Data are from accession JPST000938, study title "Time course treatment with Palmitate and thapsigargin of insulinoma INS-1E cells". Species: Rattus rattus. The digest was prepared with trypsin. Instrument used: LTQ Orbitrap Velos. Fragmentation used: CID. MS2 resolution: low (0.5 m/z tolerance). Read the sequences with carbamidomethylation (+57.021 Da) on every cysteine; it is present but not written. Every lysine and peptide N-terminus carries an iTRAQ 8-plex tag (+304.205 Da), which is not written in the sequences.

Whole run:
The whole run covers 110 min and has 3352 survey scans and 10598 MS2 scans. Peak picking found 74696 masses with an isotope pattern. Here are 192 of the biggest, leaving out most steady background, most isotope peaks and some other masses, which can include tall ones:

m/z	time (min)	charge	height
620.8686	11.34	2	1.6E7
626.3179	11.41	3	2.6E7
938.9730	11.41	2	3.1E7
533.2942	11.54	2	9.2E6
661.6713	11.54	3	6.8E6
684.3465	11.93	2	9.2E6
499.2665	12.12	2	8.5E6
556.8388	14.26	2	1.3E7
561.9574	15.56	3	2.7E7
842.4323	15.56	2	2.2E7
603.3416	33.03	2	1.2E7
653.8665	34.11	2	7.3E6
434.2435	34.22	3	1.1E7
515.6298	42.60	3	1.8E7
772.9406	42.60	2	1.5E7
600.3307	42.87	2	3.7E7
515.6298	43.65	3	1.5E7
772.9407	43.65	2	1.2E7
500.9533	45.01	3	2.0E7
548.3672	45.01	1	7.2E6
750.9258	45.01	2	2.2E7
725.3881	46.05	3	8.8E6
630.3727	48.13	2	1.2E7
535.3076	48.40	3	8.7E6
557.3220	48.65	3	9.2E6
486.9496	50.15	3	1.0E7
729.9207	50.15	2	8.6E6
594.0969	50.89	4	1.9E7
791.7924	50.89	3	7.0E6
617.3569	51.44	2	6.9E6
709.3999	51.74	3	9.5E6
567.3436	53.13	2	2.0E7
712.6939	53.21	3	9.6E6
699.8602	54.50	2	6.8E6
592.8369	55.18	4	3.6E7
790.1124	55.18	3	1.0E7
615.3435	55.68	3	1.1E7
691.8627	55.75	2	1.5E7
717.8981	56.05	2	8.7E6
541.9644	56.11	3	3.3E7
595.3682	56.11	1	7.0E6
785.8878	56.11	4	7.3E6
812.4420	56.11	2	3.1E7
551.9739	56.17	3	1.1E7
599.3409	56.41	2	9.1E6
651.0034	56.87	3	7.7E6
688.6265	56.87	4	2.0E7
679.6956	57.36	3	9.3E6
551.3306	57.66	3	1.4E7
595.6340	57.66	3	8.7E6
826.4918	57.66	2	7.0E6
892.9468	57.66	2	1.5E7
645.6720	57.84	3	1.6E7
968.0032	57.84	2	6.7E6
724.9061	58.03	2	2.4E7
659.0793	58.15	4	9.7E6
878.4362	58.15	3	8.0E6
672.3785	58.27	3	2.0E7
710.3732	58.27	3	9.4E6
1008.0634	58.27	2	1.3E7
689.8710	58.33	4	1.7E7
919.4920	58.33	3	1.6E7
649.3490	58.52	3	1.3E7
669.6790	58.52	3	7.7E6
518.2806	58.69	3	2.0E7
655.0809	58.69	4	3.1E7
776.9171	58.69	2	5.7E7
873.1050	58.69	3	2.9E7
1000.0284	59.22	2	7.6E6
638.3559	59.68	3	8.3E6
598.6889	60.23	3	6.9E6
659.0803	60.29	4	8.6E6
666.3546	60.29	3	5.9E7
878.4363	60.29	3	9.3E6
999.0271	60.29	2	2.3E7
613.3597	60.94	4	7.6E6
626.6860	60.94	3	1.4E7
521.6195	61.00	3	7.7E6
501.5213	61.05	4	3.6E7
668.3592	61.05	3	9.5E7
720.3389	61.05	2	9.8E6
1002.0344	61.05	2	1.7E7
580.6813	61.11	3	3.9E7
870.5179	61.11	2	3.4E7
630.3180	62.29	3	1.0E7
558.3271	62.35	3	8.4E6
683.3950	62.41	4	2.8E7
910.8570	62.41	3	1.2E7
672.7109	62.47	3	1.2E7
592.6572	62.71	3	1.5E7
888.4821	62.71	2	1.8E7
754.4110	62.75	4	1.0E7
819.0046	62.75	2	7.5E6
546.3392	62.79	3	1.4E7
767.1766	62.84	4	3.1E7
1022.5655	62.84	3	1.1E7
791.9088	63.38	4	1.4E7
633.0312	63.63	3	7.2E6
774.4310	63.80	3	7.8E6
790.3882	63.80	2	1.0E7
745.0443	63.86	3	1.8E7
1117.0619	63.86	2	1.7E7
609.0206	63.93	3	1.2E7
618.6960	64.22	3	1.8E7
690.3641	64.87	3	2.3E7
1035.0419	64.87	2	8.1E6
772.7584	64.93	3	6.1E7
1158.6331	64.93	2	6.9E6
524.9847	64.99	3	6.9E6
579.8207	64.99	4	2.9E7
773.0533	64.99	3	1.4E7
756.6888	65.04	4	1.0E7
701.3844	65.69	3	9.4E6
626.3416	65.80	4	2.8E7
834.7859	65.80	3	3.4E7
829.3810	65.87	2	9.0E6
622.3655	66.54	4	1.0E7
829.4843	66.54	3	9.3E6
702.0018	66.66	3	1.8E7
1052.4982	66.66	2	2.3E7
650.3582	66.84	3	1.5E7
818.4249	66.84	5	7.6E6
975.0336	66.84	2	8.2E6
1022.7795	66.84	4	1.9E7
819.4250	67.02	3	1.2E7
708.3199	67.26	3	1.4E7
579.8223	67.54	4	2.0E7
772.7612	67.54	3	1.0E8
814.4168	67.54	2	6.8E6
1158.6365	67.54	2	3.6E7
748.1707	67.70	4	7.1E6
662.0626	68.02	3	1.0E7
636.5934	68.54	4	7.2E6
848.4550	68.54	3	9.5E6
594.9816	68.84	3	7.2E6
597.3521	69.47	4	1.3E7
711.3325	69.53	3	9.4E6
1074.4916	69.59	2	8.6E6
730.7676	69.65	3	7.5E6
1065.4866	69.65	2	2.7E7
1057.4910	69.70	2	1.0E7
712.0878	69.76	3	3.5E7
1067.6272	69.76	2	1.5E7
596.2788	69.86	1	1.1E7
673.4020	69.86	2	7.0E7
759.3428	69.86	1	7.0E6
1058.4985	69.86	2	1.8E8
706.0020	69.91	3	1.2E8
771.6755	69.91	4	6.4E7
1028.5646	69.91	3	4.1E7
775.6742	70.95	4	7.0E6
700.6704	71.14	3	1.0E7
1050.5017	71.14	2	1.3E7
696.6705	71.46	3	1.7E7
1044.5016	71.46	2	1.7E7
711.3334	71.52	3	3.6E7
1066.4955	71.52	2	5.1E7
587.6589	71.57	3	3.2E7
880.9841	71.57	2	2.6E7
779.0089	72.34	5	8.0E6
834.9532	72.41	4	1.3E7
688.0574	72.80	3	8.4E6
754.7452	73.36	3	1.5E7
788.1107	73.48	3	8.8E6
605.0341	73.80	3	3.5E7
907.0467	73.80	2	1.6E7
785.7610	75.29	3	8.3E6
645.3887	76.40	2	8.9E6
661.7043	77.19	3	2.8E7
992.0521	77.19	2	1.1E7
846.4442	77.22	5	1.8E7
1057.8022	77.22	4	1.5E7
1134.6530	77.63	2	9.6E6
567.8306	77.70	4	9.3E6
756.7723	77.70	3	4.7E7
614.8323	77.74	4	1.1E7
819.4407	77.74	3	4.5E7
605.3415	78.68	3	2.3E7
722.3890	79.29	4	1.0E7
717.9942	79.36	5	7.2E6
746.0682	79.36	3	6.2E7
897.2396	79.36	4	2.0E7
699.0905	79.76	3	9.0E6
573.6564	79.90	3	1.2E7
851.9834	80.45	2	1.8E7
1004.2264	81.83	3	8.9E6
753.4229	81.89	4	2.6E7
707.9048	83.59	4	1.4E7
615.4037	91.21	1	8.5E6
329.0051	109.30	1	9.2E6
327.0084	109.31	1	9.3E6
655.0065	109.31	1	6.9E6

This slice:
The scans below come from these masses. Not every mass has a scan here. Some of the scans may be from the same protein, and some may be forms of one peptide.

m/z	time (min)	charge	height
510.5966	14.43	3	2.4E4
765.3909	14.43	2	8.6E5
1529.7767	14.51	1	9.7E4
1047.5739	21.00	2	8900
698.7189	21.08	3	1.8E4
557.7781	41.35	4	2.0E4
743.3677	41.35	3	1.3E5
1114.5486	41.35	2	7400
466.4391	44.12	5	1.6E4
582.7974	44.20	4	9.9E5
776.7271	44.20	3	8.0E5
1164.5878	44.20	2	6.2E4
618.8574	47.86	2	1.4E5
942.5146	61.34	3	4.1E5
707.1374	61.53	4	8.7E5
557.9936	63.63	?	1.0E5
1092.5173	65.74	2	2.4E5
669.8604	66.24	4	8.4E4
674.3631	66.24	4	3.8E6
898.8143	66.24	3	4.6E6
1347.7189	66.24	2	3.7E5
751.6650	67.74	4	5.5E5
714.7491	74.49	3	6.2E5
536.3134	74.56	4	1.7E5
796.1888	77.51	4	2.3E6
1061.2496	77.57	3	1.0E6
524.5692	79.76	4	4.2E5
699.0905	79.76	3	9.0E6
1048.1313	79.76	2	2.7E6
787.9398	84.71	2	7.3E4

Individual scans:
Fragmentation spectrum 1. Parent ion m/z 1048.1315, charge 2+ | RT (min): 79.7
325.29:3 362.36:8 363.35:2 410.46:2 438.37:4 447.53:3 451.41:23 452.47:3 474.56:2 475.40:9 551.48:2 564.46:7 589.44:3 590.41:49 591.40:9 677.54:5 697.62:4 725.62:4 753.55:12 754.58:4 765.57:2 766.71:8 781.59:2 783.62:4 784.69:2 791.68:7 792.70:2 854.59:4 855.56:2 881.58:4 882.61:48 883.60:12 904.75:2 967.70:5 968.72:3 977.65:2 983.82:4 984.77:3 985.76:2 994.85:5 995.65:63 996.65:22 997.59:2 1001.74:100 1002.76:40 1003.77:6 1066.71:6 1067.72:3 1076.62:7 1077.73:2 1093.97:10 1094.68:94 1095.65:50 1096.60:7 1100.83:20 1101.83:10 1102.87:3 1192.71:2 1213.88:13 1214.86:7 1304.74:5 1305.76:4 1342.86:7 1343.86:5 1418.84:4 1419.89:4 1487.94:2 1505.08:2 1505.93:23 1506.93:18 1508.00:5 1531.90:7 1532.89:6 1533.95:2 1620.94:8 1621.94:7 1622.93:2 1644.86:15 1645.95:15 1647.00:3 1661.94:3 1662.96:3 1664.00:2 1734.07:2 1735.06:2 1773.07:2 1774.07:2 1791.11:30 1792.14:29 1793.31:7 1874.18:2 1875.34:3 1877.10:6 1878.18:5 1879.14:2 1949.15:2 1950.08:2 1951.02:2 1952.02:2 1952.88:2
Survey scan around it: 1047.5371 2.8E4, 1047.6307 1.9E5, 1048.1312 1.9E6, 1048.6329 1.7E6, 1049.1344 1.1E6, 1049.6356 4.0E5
Assignments: y1 +K at 451.41 | y2 +I at 564.46 | y3 +L at 677.54 | y4 +N at 791.68 | y5 +I at 904.75 | y6 +P at 1001.74 | y7 +V at 1100.83 | y8 +I at 1213.88 | y9 +E at 1342.86 | y10 +Y at 1505.93 | y11 +D at 1620.94 | b1 +G at 362.36 | b2 +I at 475.40 | b3 +D at 590.41 | b5 +YE at 882.61 | b6 +I at 995.65 | b7 +V at 1094.68 | b9 +PI at 1304.74 | b10 +N at 1418.84 | b11 +L at 1531.90 | b12 +I at 1644.86 | y6-H2O at 983.82 | b6-H2O at 977.65 | b7-H2O at 1076.62 | a2 at 447.53 | a4 at 725.62 | a5 at 854.59 | a6 at 967.70 | a7 at 1066.71 | b4 or y10++ at 753.55 | b1 isotope at 363.35 | y1 isotope at 452.47 | b3 isotope at 591.40 | y4 isotope at 792.70 | b5 isotope at 883.60 | b6 isotope at 996.65 | y6 isotope at 1002.76 | b7-H2O isotope at 1077.73 | b7 isotope at 1095.65 | y7 isotope at 1101.83 | y8 isotope at 1214.86 | b9 isotope at 1305.76 | y9 isotope at 1343.86 | b10 isotope at 1419.89 | y10 isotope at 1506.93 | b11 isotope at 1532.89 | y11 isotope at 1621.94 | b12 isotope at 1645.95
Peptide call: GIDYEIVPINLIK
Estimated confidence: near certain
From: Maleylacetoacetate isomerase (Gstz1, P57113, Rattus norvegicus)

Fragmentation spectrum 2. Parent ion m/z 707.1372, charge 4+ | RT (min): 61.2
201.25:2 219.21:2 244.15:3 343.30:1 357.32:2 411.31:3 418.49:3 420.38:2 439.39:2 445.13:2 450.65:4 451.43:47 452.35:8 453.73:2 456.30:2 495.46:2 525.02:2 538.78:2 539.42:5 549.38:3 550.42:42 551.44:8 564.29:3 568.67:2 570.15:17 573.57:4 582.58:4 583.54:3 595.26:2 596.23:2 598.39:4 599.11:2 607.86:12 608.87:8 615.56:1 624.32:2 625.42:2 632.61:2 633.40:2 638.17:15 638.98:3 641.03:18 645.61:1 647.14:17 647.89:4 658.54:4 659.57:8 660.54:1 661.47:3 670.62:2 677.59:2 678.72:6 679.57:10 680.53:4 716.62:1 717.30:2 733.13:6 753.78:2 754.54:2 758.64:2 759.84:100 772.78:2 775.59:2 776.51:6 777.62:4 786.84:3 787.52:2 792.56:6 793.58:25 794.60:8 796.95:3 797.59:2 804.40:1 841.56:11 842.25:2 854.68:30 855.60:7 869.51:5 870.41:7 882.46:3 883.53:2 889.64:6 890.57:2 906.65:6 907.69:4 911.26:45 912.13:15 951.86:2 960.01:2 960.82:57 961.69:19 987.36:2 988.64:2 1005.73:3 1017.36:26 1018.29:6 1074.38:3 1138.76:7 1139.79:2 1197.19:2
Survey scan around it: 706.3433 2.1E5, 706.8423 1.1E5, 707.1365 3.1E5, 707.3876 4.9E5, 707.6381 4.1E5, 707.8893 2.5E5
Assignments: y1 +K at 451.43 | y2 +V at 550.42 | y3 +E at 679.57 | y4 +N at 793.58 | y5 +L at 906.65 | y6 +V at 1005.73 | b1 +I at 418.49 | b9++ at 733.13 | b10++ +Q at 796.95 | b11++ +D at 854.68 | b12++ +I at 911.26 | b13++ +V at 960.82 | b14++ +L at 1017.36 | b15++ +N at 1074.38 | b16++ +E at 1138.76 | y3-H2O at 661.47 | y4-H2O at 775.59 | y5-NH3 at 889.64 | y1 isotope at 452.35 | y2 isotope at 551.44 | y3 isotope at 680.53 | y4 isotope at 794.60 | y5-NH3 isotope at 890.57 | y5 isotope at 907.69
Peptide call: IPREEM(+15.99)LQM(+15.99)QDIVLNEVK
Estimated confidence: near certain
From: DNA polymerase beta (Polb, P06766, Rattus norvegicus)

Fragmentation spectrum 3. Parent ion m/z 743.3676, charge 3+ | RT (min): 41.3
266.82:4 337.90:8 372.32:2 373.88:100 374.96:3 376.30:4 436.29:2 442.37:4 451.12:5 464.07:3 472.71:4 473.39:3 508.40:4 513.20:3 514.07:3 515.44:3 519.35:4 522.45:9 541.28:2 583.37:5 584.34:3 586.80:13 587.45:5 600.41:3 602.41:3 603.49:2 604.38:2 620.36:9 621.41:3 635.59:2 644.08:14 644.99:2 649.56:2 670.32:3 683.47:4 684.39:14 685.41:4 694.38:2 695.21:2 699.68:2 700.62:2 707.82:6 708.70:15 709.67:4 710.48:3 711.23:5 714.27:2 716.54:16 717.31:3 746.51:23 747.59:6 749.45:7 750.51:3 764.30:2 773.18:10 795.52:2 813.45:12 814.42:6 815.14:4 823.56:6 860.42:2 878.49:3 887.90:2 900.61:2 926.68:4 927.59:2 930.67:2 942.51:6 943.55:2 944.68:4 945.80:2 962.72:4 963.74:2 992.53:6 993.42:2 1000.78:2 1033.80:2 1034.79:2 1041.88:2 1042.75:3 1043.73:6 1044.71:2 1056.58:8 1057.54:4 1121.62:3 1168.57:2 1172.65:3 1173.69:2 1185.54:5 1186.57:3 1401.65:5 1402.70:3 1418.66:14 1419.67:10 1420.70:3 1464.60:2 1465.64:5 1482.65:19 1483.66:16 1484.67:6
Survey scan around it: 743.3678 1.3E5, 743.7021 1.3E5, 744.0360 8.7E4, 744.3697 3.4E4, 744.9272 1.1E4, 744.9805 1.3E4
Assignments: y3 +M(+15.99)NR at 436.29 | y4 +F at 583.37 | y5 +T at 684.39 | y6 +E at 813.45 | y7 +E at 942.51 | y8 +N at 1056.58 | y9 +E at 1185.54 | y12 +PTV at 1482.65 | b1 +A at 376.30 | b4 +RVD at 746.51 | b4++ at 373.88 | b6 +PT at 944.68 | b7 +V at 1043.73 | b7++ at 522.45 | b8 +E at 1172.65 | b8++ at 586.80 | b9++ +N at 644.08 | b10++ +E at 708.70 | b11++ +E at 773.18 | b12++ +T at 823.56 | b2-NH3 at 515.44 | y5 isotope at 685.41 | b4 isotope at 747.59 | y6 isotope at 814.42 | y7 isotope at 943.55 | b6 isotope at 945.80 | b7 isotope at 1044.71 | y8 isotope at 1057.54 | b8 isotope at 1173.69 | y9 isotope at 1186.57 | y12 isotope at 1483.66
Peptide call: ARVDPTVENEETFM(+15.99)NR
Estimated confidence: near certain
From: Mortality factor 4-like protein 1 (Morf4l1, Q6AYU1, Rattus norvegicus)

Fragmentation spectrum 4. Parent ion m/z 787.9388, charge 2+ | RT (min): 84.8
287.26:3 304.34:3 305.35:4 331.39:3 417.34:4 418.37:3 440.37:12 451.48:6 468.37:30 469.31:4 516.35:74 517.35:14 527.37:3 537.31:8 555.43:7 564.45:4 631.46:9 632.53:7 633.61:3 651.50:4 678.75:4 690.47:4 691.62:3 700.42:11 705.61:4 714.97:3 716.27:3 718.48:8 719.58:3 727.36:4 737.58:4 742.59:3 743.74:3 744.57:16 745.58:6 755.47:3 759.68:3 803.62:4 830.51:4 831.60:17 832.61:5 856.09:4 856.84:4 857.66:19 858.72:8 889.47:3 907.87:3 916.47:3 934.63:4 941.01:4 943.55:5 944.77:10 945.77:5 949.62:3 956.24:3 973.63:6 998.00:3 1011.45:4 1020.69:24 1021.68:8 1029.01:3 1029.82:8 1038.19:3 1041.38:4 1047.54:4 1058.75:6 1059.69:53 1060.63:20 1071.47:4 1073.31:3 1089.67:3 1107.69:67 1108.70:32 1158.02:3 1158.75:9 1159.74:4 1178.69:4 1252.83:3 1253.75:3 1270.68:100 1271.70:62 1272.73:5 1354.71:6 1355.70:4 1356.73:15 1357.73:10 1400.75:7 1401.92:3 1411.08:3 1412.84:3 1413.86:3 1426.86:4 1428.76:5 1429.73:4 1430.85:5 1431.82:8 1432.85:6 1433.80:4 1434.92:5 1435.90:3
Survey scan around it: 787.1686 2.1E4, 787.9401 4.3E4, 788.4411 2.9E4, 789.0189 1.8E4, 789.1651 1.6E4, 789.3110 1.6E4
Assignments: y2 +ER at 304.34 | y3 +L at 417.34 | y4 +V at 516.35 | y5 +D at 631.46 | y6 +L at 744.57 | y7 +L at 857.66 | y8 +Y at 1020.69 | y9 +S at 1107.69 | b1 +Y at 468.37 | b2 +S at 555.43 | b3 +Y at 718.48 | b4 +L at 831.60 | b5 +L at 944.77 | b6 +D at 1059.69 | b7 +V at 1158.75 | y2-NH3 at 287.26 | y9-H2O at 1089.67 | b2-H2O at 537.31 | b3-H2O at 700.42 | a1 at 440.37 | a2 at 527.37 | a3 at 690.47 | a4 at 803.62 | b1 isotope at 469.31 | y4 isotope at 517.35 | b3 isotope at 719.58 | y6 isotope at 745.58 | b4 isotope at 832.61 | y7 isotope at 858.72 | b5 isotope at 945.77 | y8 isotope at 1021.68 | b6 isotope at 1060.63 | y9 isotope at 1108.70 | b7 isotope at 1159.74
Peptide call: YSYLLDVLER
Estimated confidence: near certain
From: Fibroblast growth factor receptor 4 (Fgfr4, Q498D6, Rattus norvegicus)

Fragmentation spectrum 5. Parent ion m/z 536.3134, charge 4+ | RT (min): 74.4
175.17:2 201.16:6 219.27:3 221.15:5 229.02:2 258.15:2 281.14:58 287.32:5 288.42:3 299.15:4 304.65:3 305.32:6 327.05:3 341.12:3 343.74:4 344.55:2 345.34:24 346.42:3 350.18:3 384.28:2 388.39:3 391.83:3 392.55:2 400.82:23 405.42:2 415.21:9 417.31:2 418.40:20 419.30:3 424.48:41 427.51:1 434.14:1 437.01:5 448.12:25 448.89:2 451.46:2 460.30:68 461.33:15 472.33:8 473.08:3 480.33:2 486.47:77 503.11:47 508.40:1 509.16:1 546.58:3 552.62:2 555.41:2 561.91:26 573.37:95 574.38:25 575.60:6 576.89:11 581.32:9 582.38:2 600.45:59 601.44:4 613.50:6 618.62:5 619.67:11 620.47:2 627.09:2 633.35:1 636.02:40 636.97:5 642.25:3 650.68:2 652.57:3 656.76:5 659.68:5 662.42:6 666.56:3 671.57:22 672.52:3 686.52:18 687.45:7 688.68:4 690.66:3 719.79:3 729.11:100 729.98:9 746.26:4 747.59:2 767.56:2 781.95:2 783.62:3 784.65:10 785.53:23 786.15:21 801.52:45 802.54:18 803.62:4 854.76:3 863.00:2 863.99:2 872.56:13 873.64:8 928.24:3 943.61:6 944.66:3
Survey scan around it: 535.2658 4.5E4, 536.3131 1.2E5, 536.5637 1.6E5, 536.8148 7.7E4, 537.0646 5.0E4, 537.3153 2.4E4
Assignments: y1 +R at 175.17 | y3 +GL at 345.34 | y4 +D at 460.30 | y5 +I at 573.37 | y6 +I at 686.52 | y7 +D at 801.52 | y8 +A at 872.56 | y8++ at 437.01 | y9 +A at 943.61 | y9++ at 472.33 | b1 +I at 418.40 | b2 +Y at 581.32 | b3 +A at 652.57 | b5++ +DK at 600.45 | b6++ +A at 636.02 | b7++ +A at 671.57 | b8++ +D at 729.11 | b9++ +I at 785.53 | b12++ +IDG at 928.24 | b1 isotope at 419.30 | y4 isotope at 461.33 | y5 isotope at 574.38 | b2 isotope at 582.38 | y6 isotope at 687.45 | y7 isotope at 802.54 | y8 isotope at 873.64 | y9 isotope at 944.66
Peptide call: IYADKAADIIDGLR
Estimated confidence: near certain
From: Paired amphipathic helix protein Sin3a (Sin3a, D3ZBP2, Rattus norvegicus)

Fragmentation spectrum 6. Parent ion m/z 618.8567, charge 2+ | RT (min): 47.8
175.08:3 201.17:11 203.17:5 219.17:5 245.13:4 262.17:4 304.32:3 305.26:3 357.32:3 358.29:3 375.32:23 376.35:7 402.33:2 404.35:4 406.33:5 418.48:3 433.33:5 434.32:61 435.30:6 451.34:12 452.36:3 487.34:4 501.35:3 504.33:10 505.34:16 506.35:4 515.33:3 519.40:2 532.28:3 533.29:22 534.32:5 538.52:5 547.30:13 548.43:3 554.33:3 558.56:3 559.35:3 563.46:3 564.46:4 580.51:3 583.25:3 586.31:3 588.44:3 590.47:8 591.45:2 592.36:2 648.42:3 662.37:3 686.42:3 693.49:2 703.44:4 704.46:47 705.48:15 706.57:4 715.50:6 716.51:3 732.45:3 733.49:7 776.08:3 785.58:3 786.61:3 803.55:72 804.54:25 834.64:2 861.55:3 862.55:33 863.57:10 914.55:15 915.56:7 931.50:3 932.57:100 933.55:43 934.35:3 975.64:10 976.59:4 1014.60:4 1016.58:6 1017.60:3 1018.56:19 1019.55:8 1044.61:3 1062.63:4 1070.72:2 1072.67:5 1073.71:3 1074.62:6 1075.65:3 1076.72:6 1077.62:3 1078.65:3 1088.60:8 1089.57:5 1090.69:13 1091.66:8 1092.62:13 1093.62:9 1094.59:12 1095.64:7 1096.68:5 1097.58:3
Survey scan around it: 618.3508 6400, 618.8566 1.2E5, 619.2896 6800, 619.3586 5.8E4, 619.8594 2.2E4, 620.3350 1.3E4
Assignments: y1 +R at 175.08 | y2 +S at 262.17 | y3 +I at 375.32 | y4 +E at 504.33 | y6 +SI at 704.46 | y7 +V at 803.55 | b1 +E at 434.32 | b2 +V at 533.29 | b4 +SI at 733.49 | b5 +E at 862.55 | b6 +I at 975.64 | b7 +S at 1062.63 | y3-H2O at 357.32 | y4-NH3 at 487.34 | y6-H2O at 686.42 | y7-H2O at 785.58 | b2-H2O at 515.33 | b4-H2O at 715.50 | b7-H2O at 1044.61 | a1 at 406.33 | a2 at 505.34 | y3 isotope at 376.35 | b1 isotope at 435.30 | b2 isotope at 534.32 | y6 isotope at 705.48 | b4-H2O isotope at 716.51 | y7 isotope at 804.54 | b5 isotope at 863.57 | b6 isotope at 976.59
Peptide call: EVSIEISR
Estimated confidence: very likely
From: Netrin receptor UNC5C (Unc5c, Q761X5, Rattus norvegicus)

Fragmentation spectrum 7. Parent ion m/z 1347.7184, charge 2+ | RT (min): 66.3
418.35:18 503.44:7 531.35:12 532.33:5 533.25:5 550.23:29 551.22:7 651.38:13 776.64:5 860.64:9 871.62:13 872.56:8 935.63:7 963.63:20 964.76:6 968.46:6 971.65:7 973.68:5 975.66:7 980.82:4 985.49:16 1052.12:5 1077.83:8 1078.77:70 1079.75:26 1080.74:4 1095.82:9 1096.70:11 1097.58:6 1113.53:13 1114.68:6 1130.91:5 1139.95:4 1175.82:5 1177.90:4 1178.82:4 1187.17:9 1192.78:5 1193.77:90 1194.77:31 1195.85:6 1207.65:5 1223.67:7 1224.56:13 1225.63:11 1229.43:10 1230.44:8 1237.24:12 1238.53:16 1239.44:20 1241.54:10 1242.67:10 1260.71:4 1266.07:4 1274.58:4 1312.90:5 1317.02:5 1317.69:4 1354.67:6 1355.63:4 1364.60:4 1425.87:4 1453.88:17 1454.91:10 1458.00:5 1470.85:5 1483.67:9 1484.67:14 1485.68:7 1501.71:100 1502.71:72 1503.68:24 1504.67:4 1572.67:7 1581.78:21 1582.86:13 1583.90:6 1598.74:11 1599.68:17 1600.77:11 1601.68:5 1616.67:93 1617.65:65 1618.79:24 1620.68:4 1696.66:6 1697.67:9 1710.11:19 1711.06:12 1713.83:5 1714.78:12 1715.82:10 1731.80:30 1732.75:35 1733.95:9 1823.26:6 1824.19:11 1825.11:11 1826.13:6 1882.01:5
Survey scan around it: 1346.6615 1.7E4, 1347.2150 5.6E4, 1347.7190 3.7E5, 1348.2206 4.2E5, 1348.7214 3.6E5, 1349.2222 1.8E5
Assignments: y4 at 550.23 | y5 +T at 651.38 | y7 +GY at 871.62 | y8 +N at 985.49 | y9 +Q at 1113.53 | y10 +Q at 1241.54 | y11 +L at 1354.67 | y12 +F at 1501.71 | y13 +D at 1616.67 | y14 +D at 1731.80 | b1 +L at 418.35 | b2 +I at 531.35 | b3 +K at 963.63 | b4 +D at 1078.77 | b5 +D at 1193.77 | b7 +FL at 1453.88 | b9 +QQ at 1710.11 | b10 +N at 1824.19 | y8-NH3 at 968.46 | y10-H2O at 1223.67 | y10-NH3 at 1224.56 | y12-H2O at 1483.67 | y12-NH3 at 1484.67 | y13-H2O at 1598.74 | y13-NH3 at 1599.68 | y14-H2O at 1713.83 | y14-NH3 at 1714.78 | b5-H2O at 1175.82 | a2 at 503.44 | a3 at 935.63 | a6 at 1312.90 | a7 at 1425.87 | y4 isotope at 551.22 | y7 isotope at 872.56 | b3 isotope at 964.76 | b4 isotope at 1079.75 | y9 isotope at 1114.68 | b5 isotope at 1194.77 | y10-NH3 isotope at 1225.63 | y10 isotope at 1242.67 | y11 isotope at 1355.63 | b7 isotope at 1454.91 | y12-NH3 isotope at 1485.68 | y12 isotope at 1502.71 | y13-NH3 isotope at 1600.77 | y13 isotope at 1617.65 | b9 isotope at 1711.06 | y14-NH3 isotope at 1715.82 | y14 isotope at 1732.75 | b10 isotope at 1825.11
Peptide call: LIKDDFLQQNGYTPYDR
Estimated confidence: near certain
From: V-type proton ATPase catalytic subunit A (Atp6v1a, A0A1W2Q641, Rattus norvegicus)

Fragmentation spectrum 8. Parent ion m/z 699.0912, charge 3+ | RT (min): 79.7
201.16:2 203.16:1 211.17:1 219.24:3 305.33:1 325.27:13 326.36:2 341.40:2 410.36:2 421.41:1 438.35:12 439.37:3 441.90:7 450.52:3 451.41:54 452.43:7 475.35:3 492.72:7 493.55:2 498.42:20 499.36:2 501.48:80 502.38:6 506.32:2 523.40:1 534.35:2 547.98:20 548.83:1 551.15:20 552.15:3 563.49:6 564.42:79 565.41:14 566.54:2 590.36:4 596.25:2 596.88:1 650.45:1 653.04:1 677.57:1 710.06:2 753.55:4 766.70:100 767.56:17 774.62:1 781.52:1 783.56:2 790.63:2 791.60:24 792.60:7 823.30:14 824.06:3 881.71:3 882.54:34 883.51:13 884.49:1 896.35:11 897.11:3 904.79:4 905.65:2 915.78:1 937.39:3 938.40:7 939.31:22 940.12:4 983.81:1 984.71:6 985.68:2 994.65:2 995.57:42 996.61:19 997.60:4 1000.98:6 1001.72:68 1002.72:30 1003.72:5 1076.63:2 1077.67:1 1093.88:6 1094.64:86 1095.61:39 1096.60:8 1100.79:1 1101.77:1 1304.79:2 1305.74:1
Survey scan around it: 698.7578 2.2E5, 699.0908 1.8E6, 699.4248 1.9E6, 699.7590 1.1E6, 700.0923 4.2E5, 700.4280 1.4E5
Same neutral mass as scan 1, in a different charge state and at about the same time. Recurring here: scan 1's b7, b9, y1, y2, y4, y5, y6 and y7.
Assignments: y1 +K at 451.41 | y2 +I at 564.42 | y4 +NL at 791.60 | y5 +I at 904.79 | y6 +P at 1001.72 | y6++ at 501.48 | y7 +V at 1100.79 | y7++ at 551.15 | b2 +GI at 475.35 | b3 +D at 590.36 | b5 +YE at 882.54 | b6 +I at 995.57 | b6++ at 498.42 | b7 +V at 1094.64 | b7++ at 547.98 | b9 +PI at 1304.79 | b10++ +N at 710.06 | b11++ +L at 766.70 | b12++ +I at 823.30 | y6-NH3 at 984.71 | b7-H2O at 1076.63 | y1 isotope at 452.43 | y2 isotope at 565.41 | y4 isotope at 792.60 | b5 isotope at 883.51 | y5 isotope at 905.65 | y6-NH3 isotope at 985.68 | b6 isotope at 996.61 | y6 isotope at 1002.72 | b7-H2O isotope at 1077.67 | b7 isotope at 1095.61 | b9 isotope at 1305.74
Peptide call: GIDYEIVPINLIK
Estimated confidence: near certain
From: Maleylacetoacetate isomerase (Gstz1, P57113, Rattus norvegicus)

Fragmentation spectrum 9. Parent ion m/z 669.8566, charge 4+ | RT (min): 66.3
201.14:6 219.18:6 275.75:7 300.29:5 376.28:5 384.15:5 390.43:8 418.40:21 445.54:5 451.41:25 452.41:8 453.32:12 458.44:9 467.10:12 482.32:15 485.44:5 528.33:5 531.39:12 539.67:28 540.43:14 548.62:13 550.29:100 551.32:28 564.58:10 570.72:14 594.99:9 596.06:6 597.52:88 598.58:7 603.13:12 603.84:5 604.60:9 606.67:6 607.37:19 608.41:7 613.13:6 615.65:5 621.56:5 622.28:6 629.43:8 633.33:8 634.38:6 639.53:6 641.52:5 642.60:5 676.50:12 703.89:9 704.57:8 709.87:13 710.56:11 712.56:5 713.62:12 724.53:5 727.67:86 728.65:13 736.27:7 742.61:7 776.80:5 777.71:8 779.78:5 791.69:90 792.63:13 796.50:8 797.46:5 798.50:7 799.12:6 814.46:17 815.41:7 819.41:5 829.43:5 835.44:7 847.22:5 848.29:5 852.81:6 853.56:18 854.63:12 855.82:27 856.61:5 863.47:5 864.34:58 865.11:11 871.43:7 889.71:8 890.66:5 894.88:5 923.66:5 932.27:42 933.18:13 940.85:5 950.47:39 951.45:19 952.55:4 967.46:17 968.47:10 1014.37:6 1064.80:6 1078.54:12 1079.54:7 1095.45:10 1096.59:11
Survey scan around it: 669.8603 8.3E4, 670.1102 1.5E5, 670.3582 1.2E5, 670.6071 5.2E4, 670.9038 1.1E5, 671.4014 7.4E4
Assignments: y3 +YDR at 453.32 | y4 +P at 550.29 | y5 +T(-18.01) at 633.33 | y6 +Y at 796.50 | y7 +G at 853.56 | y8 +N at 967.46 | y9 +Q at 1095.45 | y9++ at 548.62 | y12++ +FLQ at 742.61 | b1 +L at 418.40 | b2 +I at 531.39 | b3++ +K at 482.32 | b5++ +DD at 597.52 | b7++ +FL at 727.67 | b8++ +Q at 791.69 | b9++ +Q at 855.82 | y7-H2O at 835.44 | b11-H2O++ at 932.27 | a1 at 390.43 | y9-NH3 or b4 at 1078.54 | y4 isotope at 551.32 | y7 isotope at 854.63 | y8 isotope at 968.47
Peptide call: LIKDDFLQQNGYT(-18.01)PYDR
Estimated confidence: toss-up
From: V-type proton ATPase catalytic subunit A (Atp6v1a, A0A1W2Q641, Rattus norvegicus), if the peptide is right

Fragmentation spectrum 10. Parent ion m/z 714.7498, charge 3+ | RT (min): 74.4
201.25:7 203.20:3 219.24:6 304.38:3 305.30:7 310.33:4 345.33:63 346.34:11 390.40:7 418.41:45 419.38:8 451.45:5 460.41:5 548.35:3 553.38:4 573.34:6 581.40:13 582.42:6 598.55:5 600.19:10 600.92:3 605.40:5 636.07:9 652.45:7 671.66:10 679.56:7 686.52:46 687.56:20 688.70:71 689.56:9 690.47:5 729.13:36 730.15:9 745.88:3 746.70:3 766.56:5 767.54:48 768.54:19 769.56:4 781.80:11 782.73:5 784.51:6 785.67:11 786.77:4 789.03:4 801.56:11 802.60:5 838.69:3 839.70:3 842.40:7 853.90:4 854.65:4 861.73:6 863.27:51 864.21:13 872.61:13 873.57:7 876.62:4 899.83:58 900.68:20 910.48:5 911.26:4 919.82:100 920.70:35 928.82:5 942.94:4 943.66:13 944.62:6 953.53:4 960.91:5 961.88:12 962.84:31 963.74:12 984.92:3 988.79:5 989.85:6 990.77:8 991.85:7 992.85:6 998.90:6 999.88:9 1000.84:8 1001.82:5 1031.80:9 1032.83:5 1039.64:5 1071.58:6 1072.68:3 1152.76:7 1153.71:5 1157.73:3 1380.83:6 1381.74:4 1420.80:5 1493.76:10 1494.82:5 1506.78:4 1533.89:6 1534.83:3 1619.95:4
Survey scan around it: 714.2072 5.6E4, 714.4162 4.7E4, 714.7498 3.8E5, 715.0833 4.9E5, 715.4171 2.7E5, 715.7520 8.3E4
The same neutral mass as scan 5, at another charge and at about the same time. The peaks in common include that scan's b9++, y3, y4, y5, y6, y7, y8 and y9.
Assignments: y3 +GLR at 345.33 | y4 +D at 460.41 | y5 +I at 573.34 | y6 +I at 686.52 | y7 +D at 801.56 | y8 +A at 872.61 | y9 +A at 943.66 | y10++ +K at 688.70 | y12++ +AD at 781.80 | y13++ +Y at 863.27 | b1 +I at 418.41 | b2 +Y at 581.40 | b3 +A at 652.45 | b4 +D at 767.54 | b6++ +KA at 636.07 | b7++ +A at 671.66 | b8++ +D at 729.13 | b9++ +I at 785.67 | b11++ +ID at 899.83 | b13++ +GL at 984.92 | y7-NH3 at 784.51 | a1 at 390.40 | a2 at 553.38 | b1 isotope at 419.38 | b2 isotope at 582.42 | y6 isotope at 687.56 | b4 isotope at 768.54 | y7 isotope at 802.60 | y8 isotope at 873.57 | y9 isotope at 944.62
Peptide call: IYADKAADIIDGLR
Estimated confidence: near certain
From: Paired amphipathic helix protein Sin3a (Sin3a, D3ZBP2, Rattus norvegicus)

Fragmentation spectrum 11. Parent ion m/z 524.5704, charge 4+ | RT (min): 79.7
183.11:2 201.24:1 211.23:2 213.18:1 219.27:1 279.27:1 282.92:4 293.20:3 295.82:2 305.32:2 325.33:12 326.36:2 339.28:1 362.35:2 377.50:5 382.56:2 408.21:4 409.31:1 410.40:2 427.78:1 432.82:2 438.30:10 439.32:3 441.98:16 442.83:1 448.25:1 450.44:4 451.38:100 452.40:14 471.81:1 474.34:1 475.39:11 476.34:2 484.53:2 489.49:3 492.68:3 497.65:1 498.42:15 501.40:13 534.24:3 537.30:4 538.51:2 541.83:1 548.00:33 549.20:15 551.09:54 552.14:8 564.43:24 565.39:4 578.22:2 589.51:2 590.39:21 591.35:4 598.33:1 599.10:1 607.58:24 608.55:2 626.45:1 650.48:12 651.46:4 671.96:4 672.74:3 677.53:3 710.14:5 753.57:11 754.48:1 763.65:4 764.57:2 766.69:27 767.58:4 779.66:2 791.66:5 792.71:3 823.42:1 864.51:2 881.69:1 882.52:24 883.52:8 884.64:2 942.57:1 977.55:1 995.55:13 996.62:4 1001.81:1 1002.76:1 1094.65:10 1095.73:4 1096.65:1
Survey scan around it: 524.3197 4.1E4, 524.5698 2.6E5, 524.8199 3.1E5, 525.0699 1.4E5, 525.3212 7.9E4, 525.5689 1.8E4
Same neutral mass as scan 8, in a different charge state and at about the same time. Recurring here: that scan's b7++, b10++, b11++, y1, y2, y4, y6++ and y7++.
Assignments: y1 +K at 451.38 | y2 +I at 564.43 | y2++ at 282.92 | y3 +L at 677.53 | y4 +N at 791.66 | y6++ +PI at 501.40 | y7++ +V at 551.09 | y8++ +I at 607.58 | y9++ +E at 671.96 | b1 +G at 362.35 | b2 +I at 475.39 | b3 +D at 590.39 | b5 +YE at 882.52 | b5++ at 441.98 | b6 +I at 995.55 | b6++ at 498.42 | b7 +V at 1094.65 | b7++ at 548.00 | b10++ +PIN at 710.14 | b11++ +L at 766.69 | b5-H2O at 864.51 | b6-H2O++ at 489.49 | y10++ or b4 at 753.57 | y1 isotope at 452.40 | b2 isotope at 476.34 | y2 isotope at 565.39 | b3 isotope at 591.35 | y4 isotope at 792.71 | b5 isotope at 883.52 | b6 isotope at 996.62 | b7 isotope at 1095.73
Peptide call: GIDYEIVPINLIK
Estimated confidence: near certain
From: Maleylacetoacetate isomerase (Gstz1, P57113, Rattus norvegicus)

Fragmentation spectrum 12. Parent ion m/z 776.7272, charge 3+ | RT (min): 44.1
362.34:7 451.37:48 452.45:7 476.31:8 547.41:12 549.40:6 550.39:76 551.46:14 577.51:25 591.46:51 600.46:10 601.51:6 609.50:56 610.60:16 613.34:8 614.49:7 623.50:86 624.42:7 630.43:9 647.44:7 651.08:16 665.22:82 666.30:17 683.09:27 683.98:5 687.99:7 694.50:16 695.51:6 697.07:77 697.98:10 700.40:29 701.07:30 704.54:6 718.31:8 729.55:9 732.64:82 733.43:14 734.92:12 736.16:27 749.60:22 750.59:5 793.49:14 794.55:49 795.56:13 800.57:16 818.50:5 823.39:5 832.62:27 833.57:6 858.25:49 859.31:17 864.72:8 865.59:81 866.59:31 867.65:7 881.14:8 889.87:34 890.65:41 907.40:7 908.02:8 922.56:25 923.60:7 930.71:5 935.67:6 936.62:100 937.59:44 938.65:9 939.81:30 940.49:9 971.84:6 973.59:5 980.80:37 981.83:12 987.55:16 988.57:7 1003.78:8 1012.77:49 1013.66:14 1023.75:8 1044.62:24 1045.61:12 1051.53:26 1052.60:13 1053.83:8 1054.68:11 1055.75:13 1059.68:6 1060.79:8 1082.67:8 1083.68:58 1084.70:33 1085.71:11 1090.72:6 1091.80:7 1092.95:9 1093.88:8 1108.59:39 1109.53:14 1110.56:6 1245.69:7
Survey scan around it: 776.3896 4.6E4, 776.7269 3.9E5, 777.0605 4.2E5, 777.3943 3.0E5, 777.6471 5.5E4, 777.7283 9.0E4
Assignments: y1 +K at 451.37 | y2 +V at 550.39 | y4 +ED at 794.55 | y5 +A at 865.59 | y6 +A at 936.62 | y7 +F at 1083.68 | b1 +G at 362.34 | b2 +N at 476.31 | b3 +A at 547.41 | b4 +M(+15.99) at 694.50 | b5 +V at 793.49 | b6 +E at 922.56 | b7 +E at 1051.53 | b8 +G at 1108.59 | b9 +H at 1245.69 | b9++ at 623.50 | b10++ +F at 697.07 | b11++ +A at 732.64 | b13++ +AE at 832.62 | b14++ +D at 889.87 | b15++ +V at 939.81 | y3-H2O at 647.44 | b14-H2O++ at 881.14 | y1 isotope at 452.45 | y2 isotope at 551.46 | b4 isotope at 695.51 | y4 isotope at 795.56 | y5 isotope at 866.59 | b6 isotope at 923.60 | y6 isotope at 937.59 | b7 isotope at 1052.60 | y7 isotope at 1084.70 | b8 isotope at 1109.53
Peptide call: GNAM(+15.99)VEEGHFAAEDVK
Estimated confidence: near certain
From: Spectrin alpha chain, non-erythrocytic 1 (Sptan1, P16086, Rattus norvegicus)

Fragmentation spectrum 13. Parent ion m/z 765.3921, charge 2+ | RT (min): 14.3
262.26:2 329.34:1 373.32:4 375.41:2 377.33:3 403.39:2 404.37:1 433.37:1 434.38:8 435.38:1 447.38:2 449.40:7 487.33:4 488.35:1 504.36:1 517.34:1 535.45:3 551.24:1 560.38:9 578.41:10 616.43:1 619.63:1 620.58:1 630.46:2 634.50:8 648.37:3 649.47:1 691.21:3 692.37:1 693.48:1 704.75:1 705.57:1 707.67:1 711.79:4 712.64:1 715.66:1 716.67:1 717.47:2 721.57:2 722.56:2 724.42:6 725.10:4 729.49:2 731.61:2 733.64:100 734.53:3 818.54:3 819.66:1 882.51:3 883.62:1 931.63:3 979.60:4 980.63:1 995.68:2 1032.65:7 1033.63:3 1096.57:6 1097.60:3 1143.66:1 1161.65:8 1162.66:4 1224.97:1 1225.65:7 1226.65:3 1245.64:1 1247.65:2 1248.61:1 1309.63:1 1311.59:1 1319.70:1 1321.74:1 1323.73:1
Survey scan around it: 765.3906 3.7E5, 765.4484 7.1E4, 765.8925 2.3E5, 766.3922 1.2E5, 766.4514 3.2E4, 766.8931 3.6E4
Assignments: y7 at 882.51 | y9 +TL at 1096.57 | b1 +E at 434.38 | b2 +T at 535.45 | b3 +L at 648.37 | b6 +TTE at 979.60 | b4-H2O at 731.61 | b1 isotope at 435.38 | b3 isotope at 649.47 | y7 isotope at 883.62 | b6 isotope at 980.63 | y9 isotope at 1097.60
Peptide call: ETLTTEM(+15.99)QTR
Estimated confidence: very likely
From: SUZ12 polycomb repressive complex 2 subunit (Suz12, A0A8I6AIG5, Rattus norvegicus)

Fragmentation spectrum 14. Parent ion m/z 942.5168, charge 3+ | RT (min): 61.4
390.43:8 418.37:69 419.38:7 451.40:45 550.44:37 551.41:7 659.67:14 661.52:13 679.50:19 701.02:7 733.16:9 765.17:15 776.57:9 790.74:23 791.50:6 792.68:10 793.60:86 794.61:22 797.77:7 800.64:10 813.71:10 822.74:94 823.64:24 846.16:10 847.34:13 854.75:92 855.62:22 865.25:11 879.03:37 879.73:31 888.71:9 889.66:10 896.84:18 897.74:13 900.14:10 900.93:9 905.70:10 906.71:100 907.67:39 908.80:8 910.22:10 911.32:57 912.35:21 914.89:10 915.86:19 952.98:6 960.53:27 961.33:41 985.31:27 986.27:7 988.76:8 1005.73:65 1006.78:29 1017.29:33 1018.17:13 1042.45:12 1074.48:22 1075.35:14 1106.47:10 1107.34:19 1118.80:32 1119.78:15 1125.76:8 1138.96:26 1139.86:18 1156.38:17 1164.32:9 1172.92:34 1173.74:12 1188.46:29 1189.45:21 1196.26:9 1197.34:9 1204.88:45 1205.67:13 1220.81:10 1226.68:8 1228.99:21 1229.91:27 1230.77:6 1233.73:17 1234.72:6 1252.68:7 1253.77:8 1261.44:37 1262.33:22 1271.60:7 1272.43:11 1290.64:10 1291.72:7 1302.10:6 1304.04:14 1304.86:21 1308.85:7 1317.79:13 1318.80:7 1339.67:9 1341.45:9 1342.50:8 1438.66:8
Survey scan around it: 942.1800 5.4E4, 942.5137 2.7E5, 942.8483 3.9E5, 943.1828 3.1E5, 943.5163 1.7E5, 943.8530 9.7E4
The same neutral mass as scan 2, at another charge and at about the same time. Recurring here: that scan's b15++, b16++, y1, y2, y3, y4, y5 and y6.
Assignments: y1 +K at 451.40 | y2 +V at 550.44 | y3 +E at 679.50 | y4 +N at 793.60 | y5 +L at 906.71 | y6 +V at 1005.73 | y7 +I at 1118.80 | y8 +D at 1233.73 | y16++ at 1156.38 | y17++ +P at 1204.88 | b1 +I at 418.37 | b4 +PRE at 800.64 | b8 at 1317.79 | b8++ at 659.67 | b9++ +M(+15.99) at 733.16 | b11++ +QD at 854.75 | b12++ +I at 911.32 | b13++ +V at 960.53 | b14++ +L at 1017.29 | b15++ +N at 1074.48 | b16++ +E at 1138.96 | b17++ +V at 1188.46 | y3-H2O at 661.52 | y4-NH3 at 776.57 | a1 at 390.43 | b1 isotope at 419.38 | y2 isotope at 551.41 | y4 isotope at 794.61 | y5 isotope at 907.67 | y6 isotope at 1006.78 | y7 isotope at 1119.78 | y8 isotope at 1234.72 | b8 isotope at 1318.80
Peptide call: IPREEM(+15.99)LQM(+15.99)QDIVLNEVK
Estimated confidence: near certain
From: DNA polymerase beta (Polb, P06766, Rattus norvegicus)

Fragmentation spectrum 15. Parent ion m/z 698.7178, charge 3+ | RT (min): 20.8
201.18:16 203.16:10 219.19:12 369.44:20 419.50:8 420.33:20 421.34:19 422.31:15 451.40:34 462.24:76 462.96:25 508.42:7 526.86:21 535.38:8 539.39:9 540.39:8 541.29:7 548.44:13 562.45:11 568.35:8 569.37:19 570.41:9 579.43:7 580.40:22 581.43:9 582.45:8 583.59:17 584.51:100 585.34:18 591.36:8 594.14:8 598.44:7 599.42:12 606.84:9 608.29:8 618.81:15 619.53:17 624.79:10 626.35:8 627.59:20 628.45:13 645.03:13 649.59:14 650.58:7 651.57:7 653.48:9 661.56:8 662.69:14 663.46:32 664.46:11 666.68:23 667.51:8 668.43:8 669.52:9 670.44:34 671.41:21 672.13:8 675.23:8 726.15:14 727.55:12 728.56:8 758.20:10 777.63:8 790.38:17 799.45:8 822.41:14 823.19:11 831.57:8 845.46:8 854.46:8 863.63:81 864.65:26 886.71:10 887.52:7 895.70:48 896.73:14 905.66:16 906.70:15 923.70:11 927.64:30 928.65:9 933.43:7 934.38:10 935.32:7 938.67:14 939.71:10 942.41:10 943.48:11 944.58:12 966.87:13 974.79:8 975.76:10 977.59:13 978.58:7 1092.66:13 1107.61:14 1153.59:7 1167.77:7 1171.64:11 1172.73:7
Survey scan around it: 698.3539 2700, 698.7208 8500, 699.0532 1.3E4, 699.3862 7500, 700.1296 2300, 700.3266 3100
Assignments: y1 +K at 451.40 | y2 +E at 580.40 | y3 +M(+15.99) at 727.55 | y5 +SL at 927.64 | y7 +ED at 1171.64 | b1++ +K at 369.44 | b3 +AD at 923.70 | b3++ at 462.24 | b4++ +E at 526.86 | b5 +D at 1167.77 | b5++ at 584.51 | b8++ +SLM(+15.99) at 758.20 | y2-H2O at 562.45 | y7-H2O at 1153.59 | y9-H2O++ at 670.44 | b3-H2O at 905.66 | a3 at 895.70 | b9++ or y4-H2O at 822.41 | y2 isotope at 581.43 | y5 isotope at 928.65 | y7 isotope at 1172.73
Peptide call: KADEDSLM(+15.99)EK
Estimated confidence: near certain
From: Dynamin-binding protein (Dnmbp, M0R4F8, Rattus norvegicus)

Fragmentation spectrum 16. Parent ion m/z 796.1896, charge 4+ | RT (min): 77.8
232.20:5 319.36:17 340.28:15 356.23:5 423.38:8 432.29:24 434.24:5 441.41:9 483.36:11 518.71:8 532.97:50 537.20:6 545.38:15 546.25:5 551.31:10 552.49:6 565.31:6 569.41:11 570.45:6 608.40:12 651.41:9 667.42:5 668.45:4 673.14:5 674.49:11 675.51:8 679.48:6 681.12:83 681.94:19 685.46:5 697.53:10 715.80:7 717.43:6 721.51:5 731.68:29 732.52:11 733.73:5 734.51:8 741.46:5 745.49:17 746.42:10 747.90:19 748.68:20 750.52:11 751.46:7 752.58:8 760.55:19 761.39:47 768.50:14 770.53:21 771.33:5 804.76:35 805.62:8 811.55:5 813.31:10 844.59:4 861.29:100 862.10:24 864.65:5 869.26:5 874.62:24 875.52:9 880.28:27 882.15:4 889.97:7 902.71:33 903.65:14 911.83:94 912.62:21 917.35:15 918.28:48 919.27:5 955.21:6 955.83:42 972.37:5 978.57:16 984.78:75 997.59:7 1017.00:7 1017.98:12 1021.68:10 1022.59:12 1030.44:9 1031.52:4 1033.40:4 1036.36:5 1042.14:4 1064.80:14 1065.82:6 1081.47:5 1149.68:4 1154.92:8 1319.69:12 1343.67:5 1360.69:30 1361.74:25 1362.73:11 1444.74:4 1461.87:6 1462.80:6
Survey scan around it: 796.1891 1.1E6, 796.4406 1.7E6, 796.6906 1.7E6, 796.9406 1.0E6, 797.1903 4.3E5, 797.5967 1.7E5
Assignments: y2 +GR at 232.20 | y3 +S at 319.36 | y4 +L at 432.29 | y5 +L at 545.38 | y6 +E at 674.49 | y7 +A at 745.49 | y8 +E at 874.62 | y9 +F at 1021.68 | y10 +Q at 1149.68 | y12 +PN at 1360.69 | y12++ at 681.12 | y13 +T at 1461.87 | y13++ at 731.68 | y15++ +II at 844.59 | b1 +E at 434.24 | b3++ +KV at 483.36 | b4 +V at 1064.80 | b4++ at 532.97 | b8++ at 747.90 | b9++ +I at 804.76 | b10++ +I at 861.29 | b11++ +T at 911.83 | b15++ at 1154.92 | b18++ +EAE at 1319.69 | y5 isotope at 546.25 | y7 isotope at 746.42 | y8 isotope at 875.52 | b4 isotope at 1065.82 | y12 isotope at 1361.74 | y13 isotope at 1462.80
Peptide call: EKVVPM(+15.99)ADIITPNQFEAELLSGR
Estimated confidence: near certain
From: Pyridoxal kinase (Pdxk, O35331, Rattus norvegicus)

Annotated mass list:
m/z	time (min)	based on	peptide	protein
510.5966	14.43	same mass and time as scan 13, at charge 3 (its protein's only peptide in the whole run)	ETLTTEM(+15.99)QTR	Suz12 (rests on one peptide)
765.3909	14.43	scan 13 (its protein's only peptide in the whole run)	ETLTTEM(+15.99)QTR	Suz12 (rests on one peptide)
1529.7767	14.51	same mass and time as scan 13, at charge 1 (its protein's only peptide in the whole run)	ETLTTEM(+15.99)QTR	Suz12 (rests on one peptide)
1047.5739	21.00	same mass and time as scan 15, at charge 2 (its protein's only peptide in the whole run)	KADEDSLM(+15.99)EK	Dnmbp (rests on one peptide)
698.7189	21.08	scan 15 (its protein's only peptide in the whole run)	KADEDSLM(+15.99)EK	Dnmbp (rests on one peptide)
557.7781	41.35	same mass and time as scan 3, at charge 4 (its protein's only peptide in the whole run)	ARVDPTVENEETFM(+15.99)NR	Morf4l1 (rests on one peptide)
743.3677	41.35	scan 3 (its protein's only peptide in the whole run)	ARVDPTVENEETFM(+15.99)NR	Morf4l1 (rests on one peptide)
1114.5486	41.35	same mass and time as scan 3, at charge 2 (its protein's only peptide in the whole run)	ARVDPTVENEETFM(+15.99)NR	Morf4l1 (rests on one peptide)
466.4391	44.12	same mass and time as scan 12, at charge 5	GNAM(+15.99)VEEGHFAAEDVK	Sptan1
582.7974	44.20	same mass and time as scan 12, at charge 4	GNAM(+15.99)VEEGHFAAEDVK	Sptan1
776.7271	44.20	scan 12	GNAM(+15.99)VEEGHFAAEDVK	Sptan1
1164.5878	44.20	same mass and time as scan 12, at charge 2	GNAM(+15.99)VEEGHFAAEDVK	Sptan1
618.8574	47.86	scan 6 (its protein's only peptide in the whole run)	EVSIEISR	Unc5c (rests on one peptide)
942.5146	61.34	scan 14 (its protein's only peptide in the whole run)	IPREEM(+15.99)LQM(+15.99)QDIVLNEVK	Polb (rests on one peptide)
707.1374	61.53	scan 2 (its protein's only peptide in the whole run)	IPREEM(+15.99)LQM(+15.99)QDIVLNEVK	Polb (rests on one peptide)
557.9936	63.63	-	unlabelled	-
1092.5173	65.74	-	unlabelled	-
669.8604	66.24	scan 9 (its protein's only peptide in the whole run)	LIKDDFLQQNGYT(-18.01)PYDR (only a guess)	Atp6v1a, if the peptide is right (rests on one peptide)
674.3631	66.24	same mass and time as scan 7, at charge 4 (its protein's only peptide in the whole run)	LIKDDFLQQNGYTPYDR	Atp6v1a (rests on one peptide)
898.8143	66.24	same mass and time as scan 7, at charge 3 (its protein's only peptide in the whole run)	LIKDDFLQQNGYTPYDR	Atp6v1a (rests on one peptide)
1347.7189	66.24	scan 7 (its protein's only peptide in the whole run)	LIKDDFLQQNGYTPYDR	Atp6v1a (rests on one peptide)
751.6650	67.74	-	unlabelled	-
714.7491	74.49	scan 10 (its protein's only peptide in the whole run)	IYADKAADIIDGLR	Sin3a (rests on one peptide)
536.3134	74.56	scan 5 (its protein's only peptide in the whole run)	IYADKAADIIDGLR	Sin3a (rests on one peptide)
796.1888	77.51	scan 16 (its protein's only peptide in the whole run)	EKVVPM(+15.99)ADIITPNQFEAELLSGR	Pdxk (rests on one peptide)
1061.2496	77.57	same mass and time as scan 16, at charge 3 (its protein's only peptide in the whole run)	EKVVPM(+15.99)ADIITPNQFEAELLSGR	Pdxk (rests on one peptide)
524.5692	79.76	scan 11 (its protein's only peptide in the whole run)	GIDYEIVPINLIK	Gstz1 (rests on one peptide)
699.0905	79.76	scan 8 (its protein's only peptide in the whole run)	GIDYEIVPINLIK	Gstz1 (rests on one peptide)
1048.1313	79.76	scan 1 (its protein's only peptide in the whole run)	GIDYEIVPINLIK	Gstz1 (rests on one peptide)
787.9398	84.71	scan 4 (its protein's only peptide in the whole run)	YSYLLDVLER	Fgfr4 (rests on one peptide)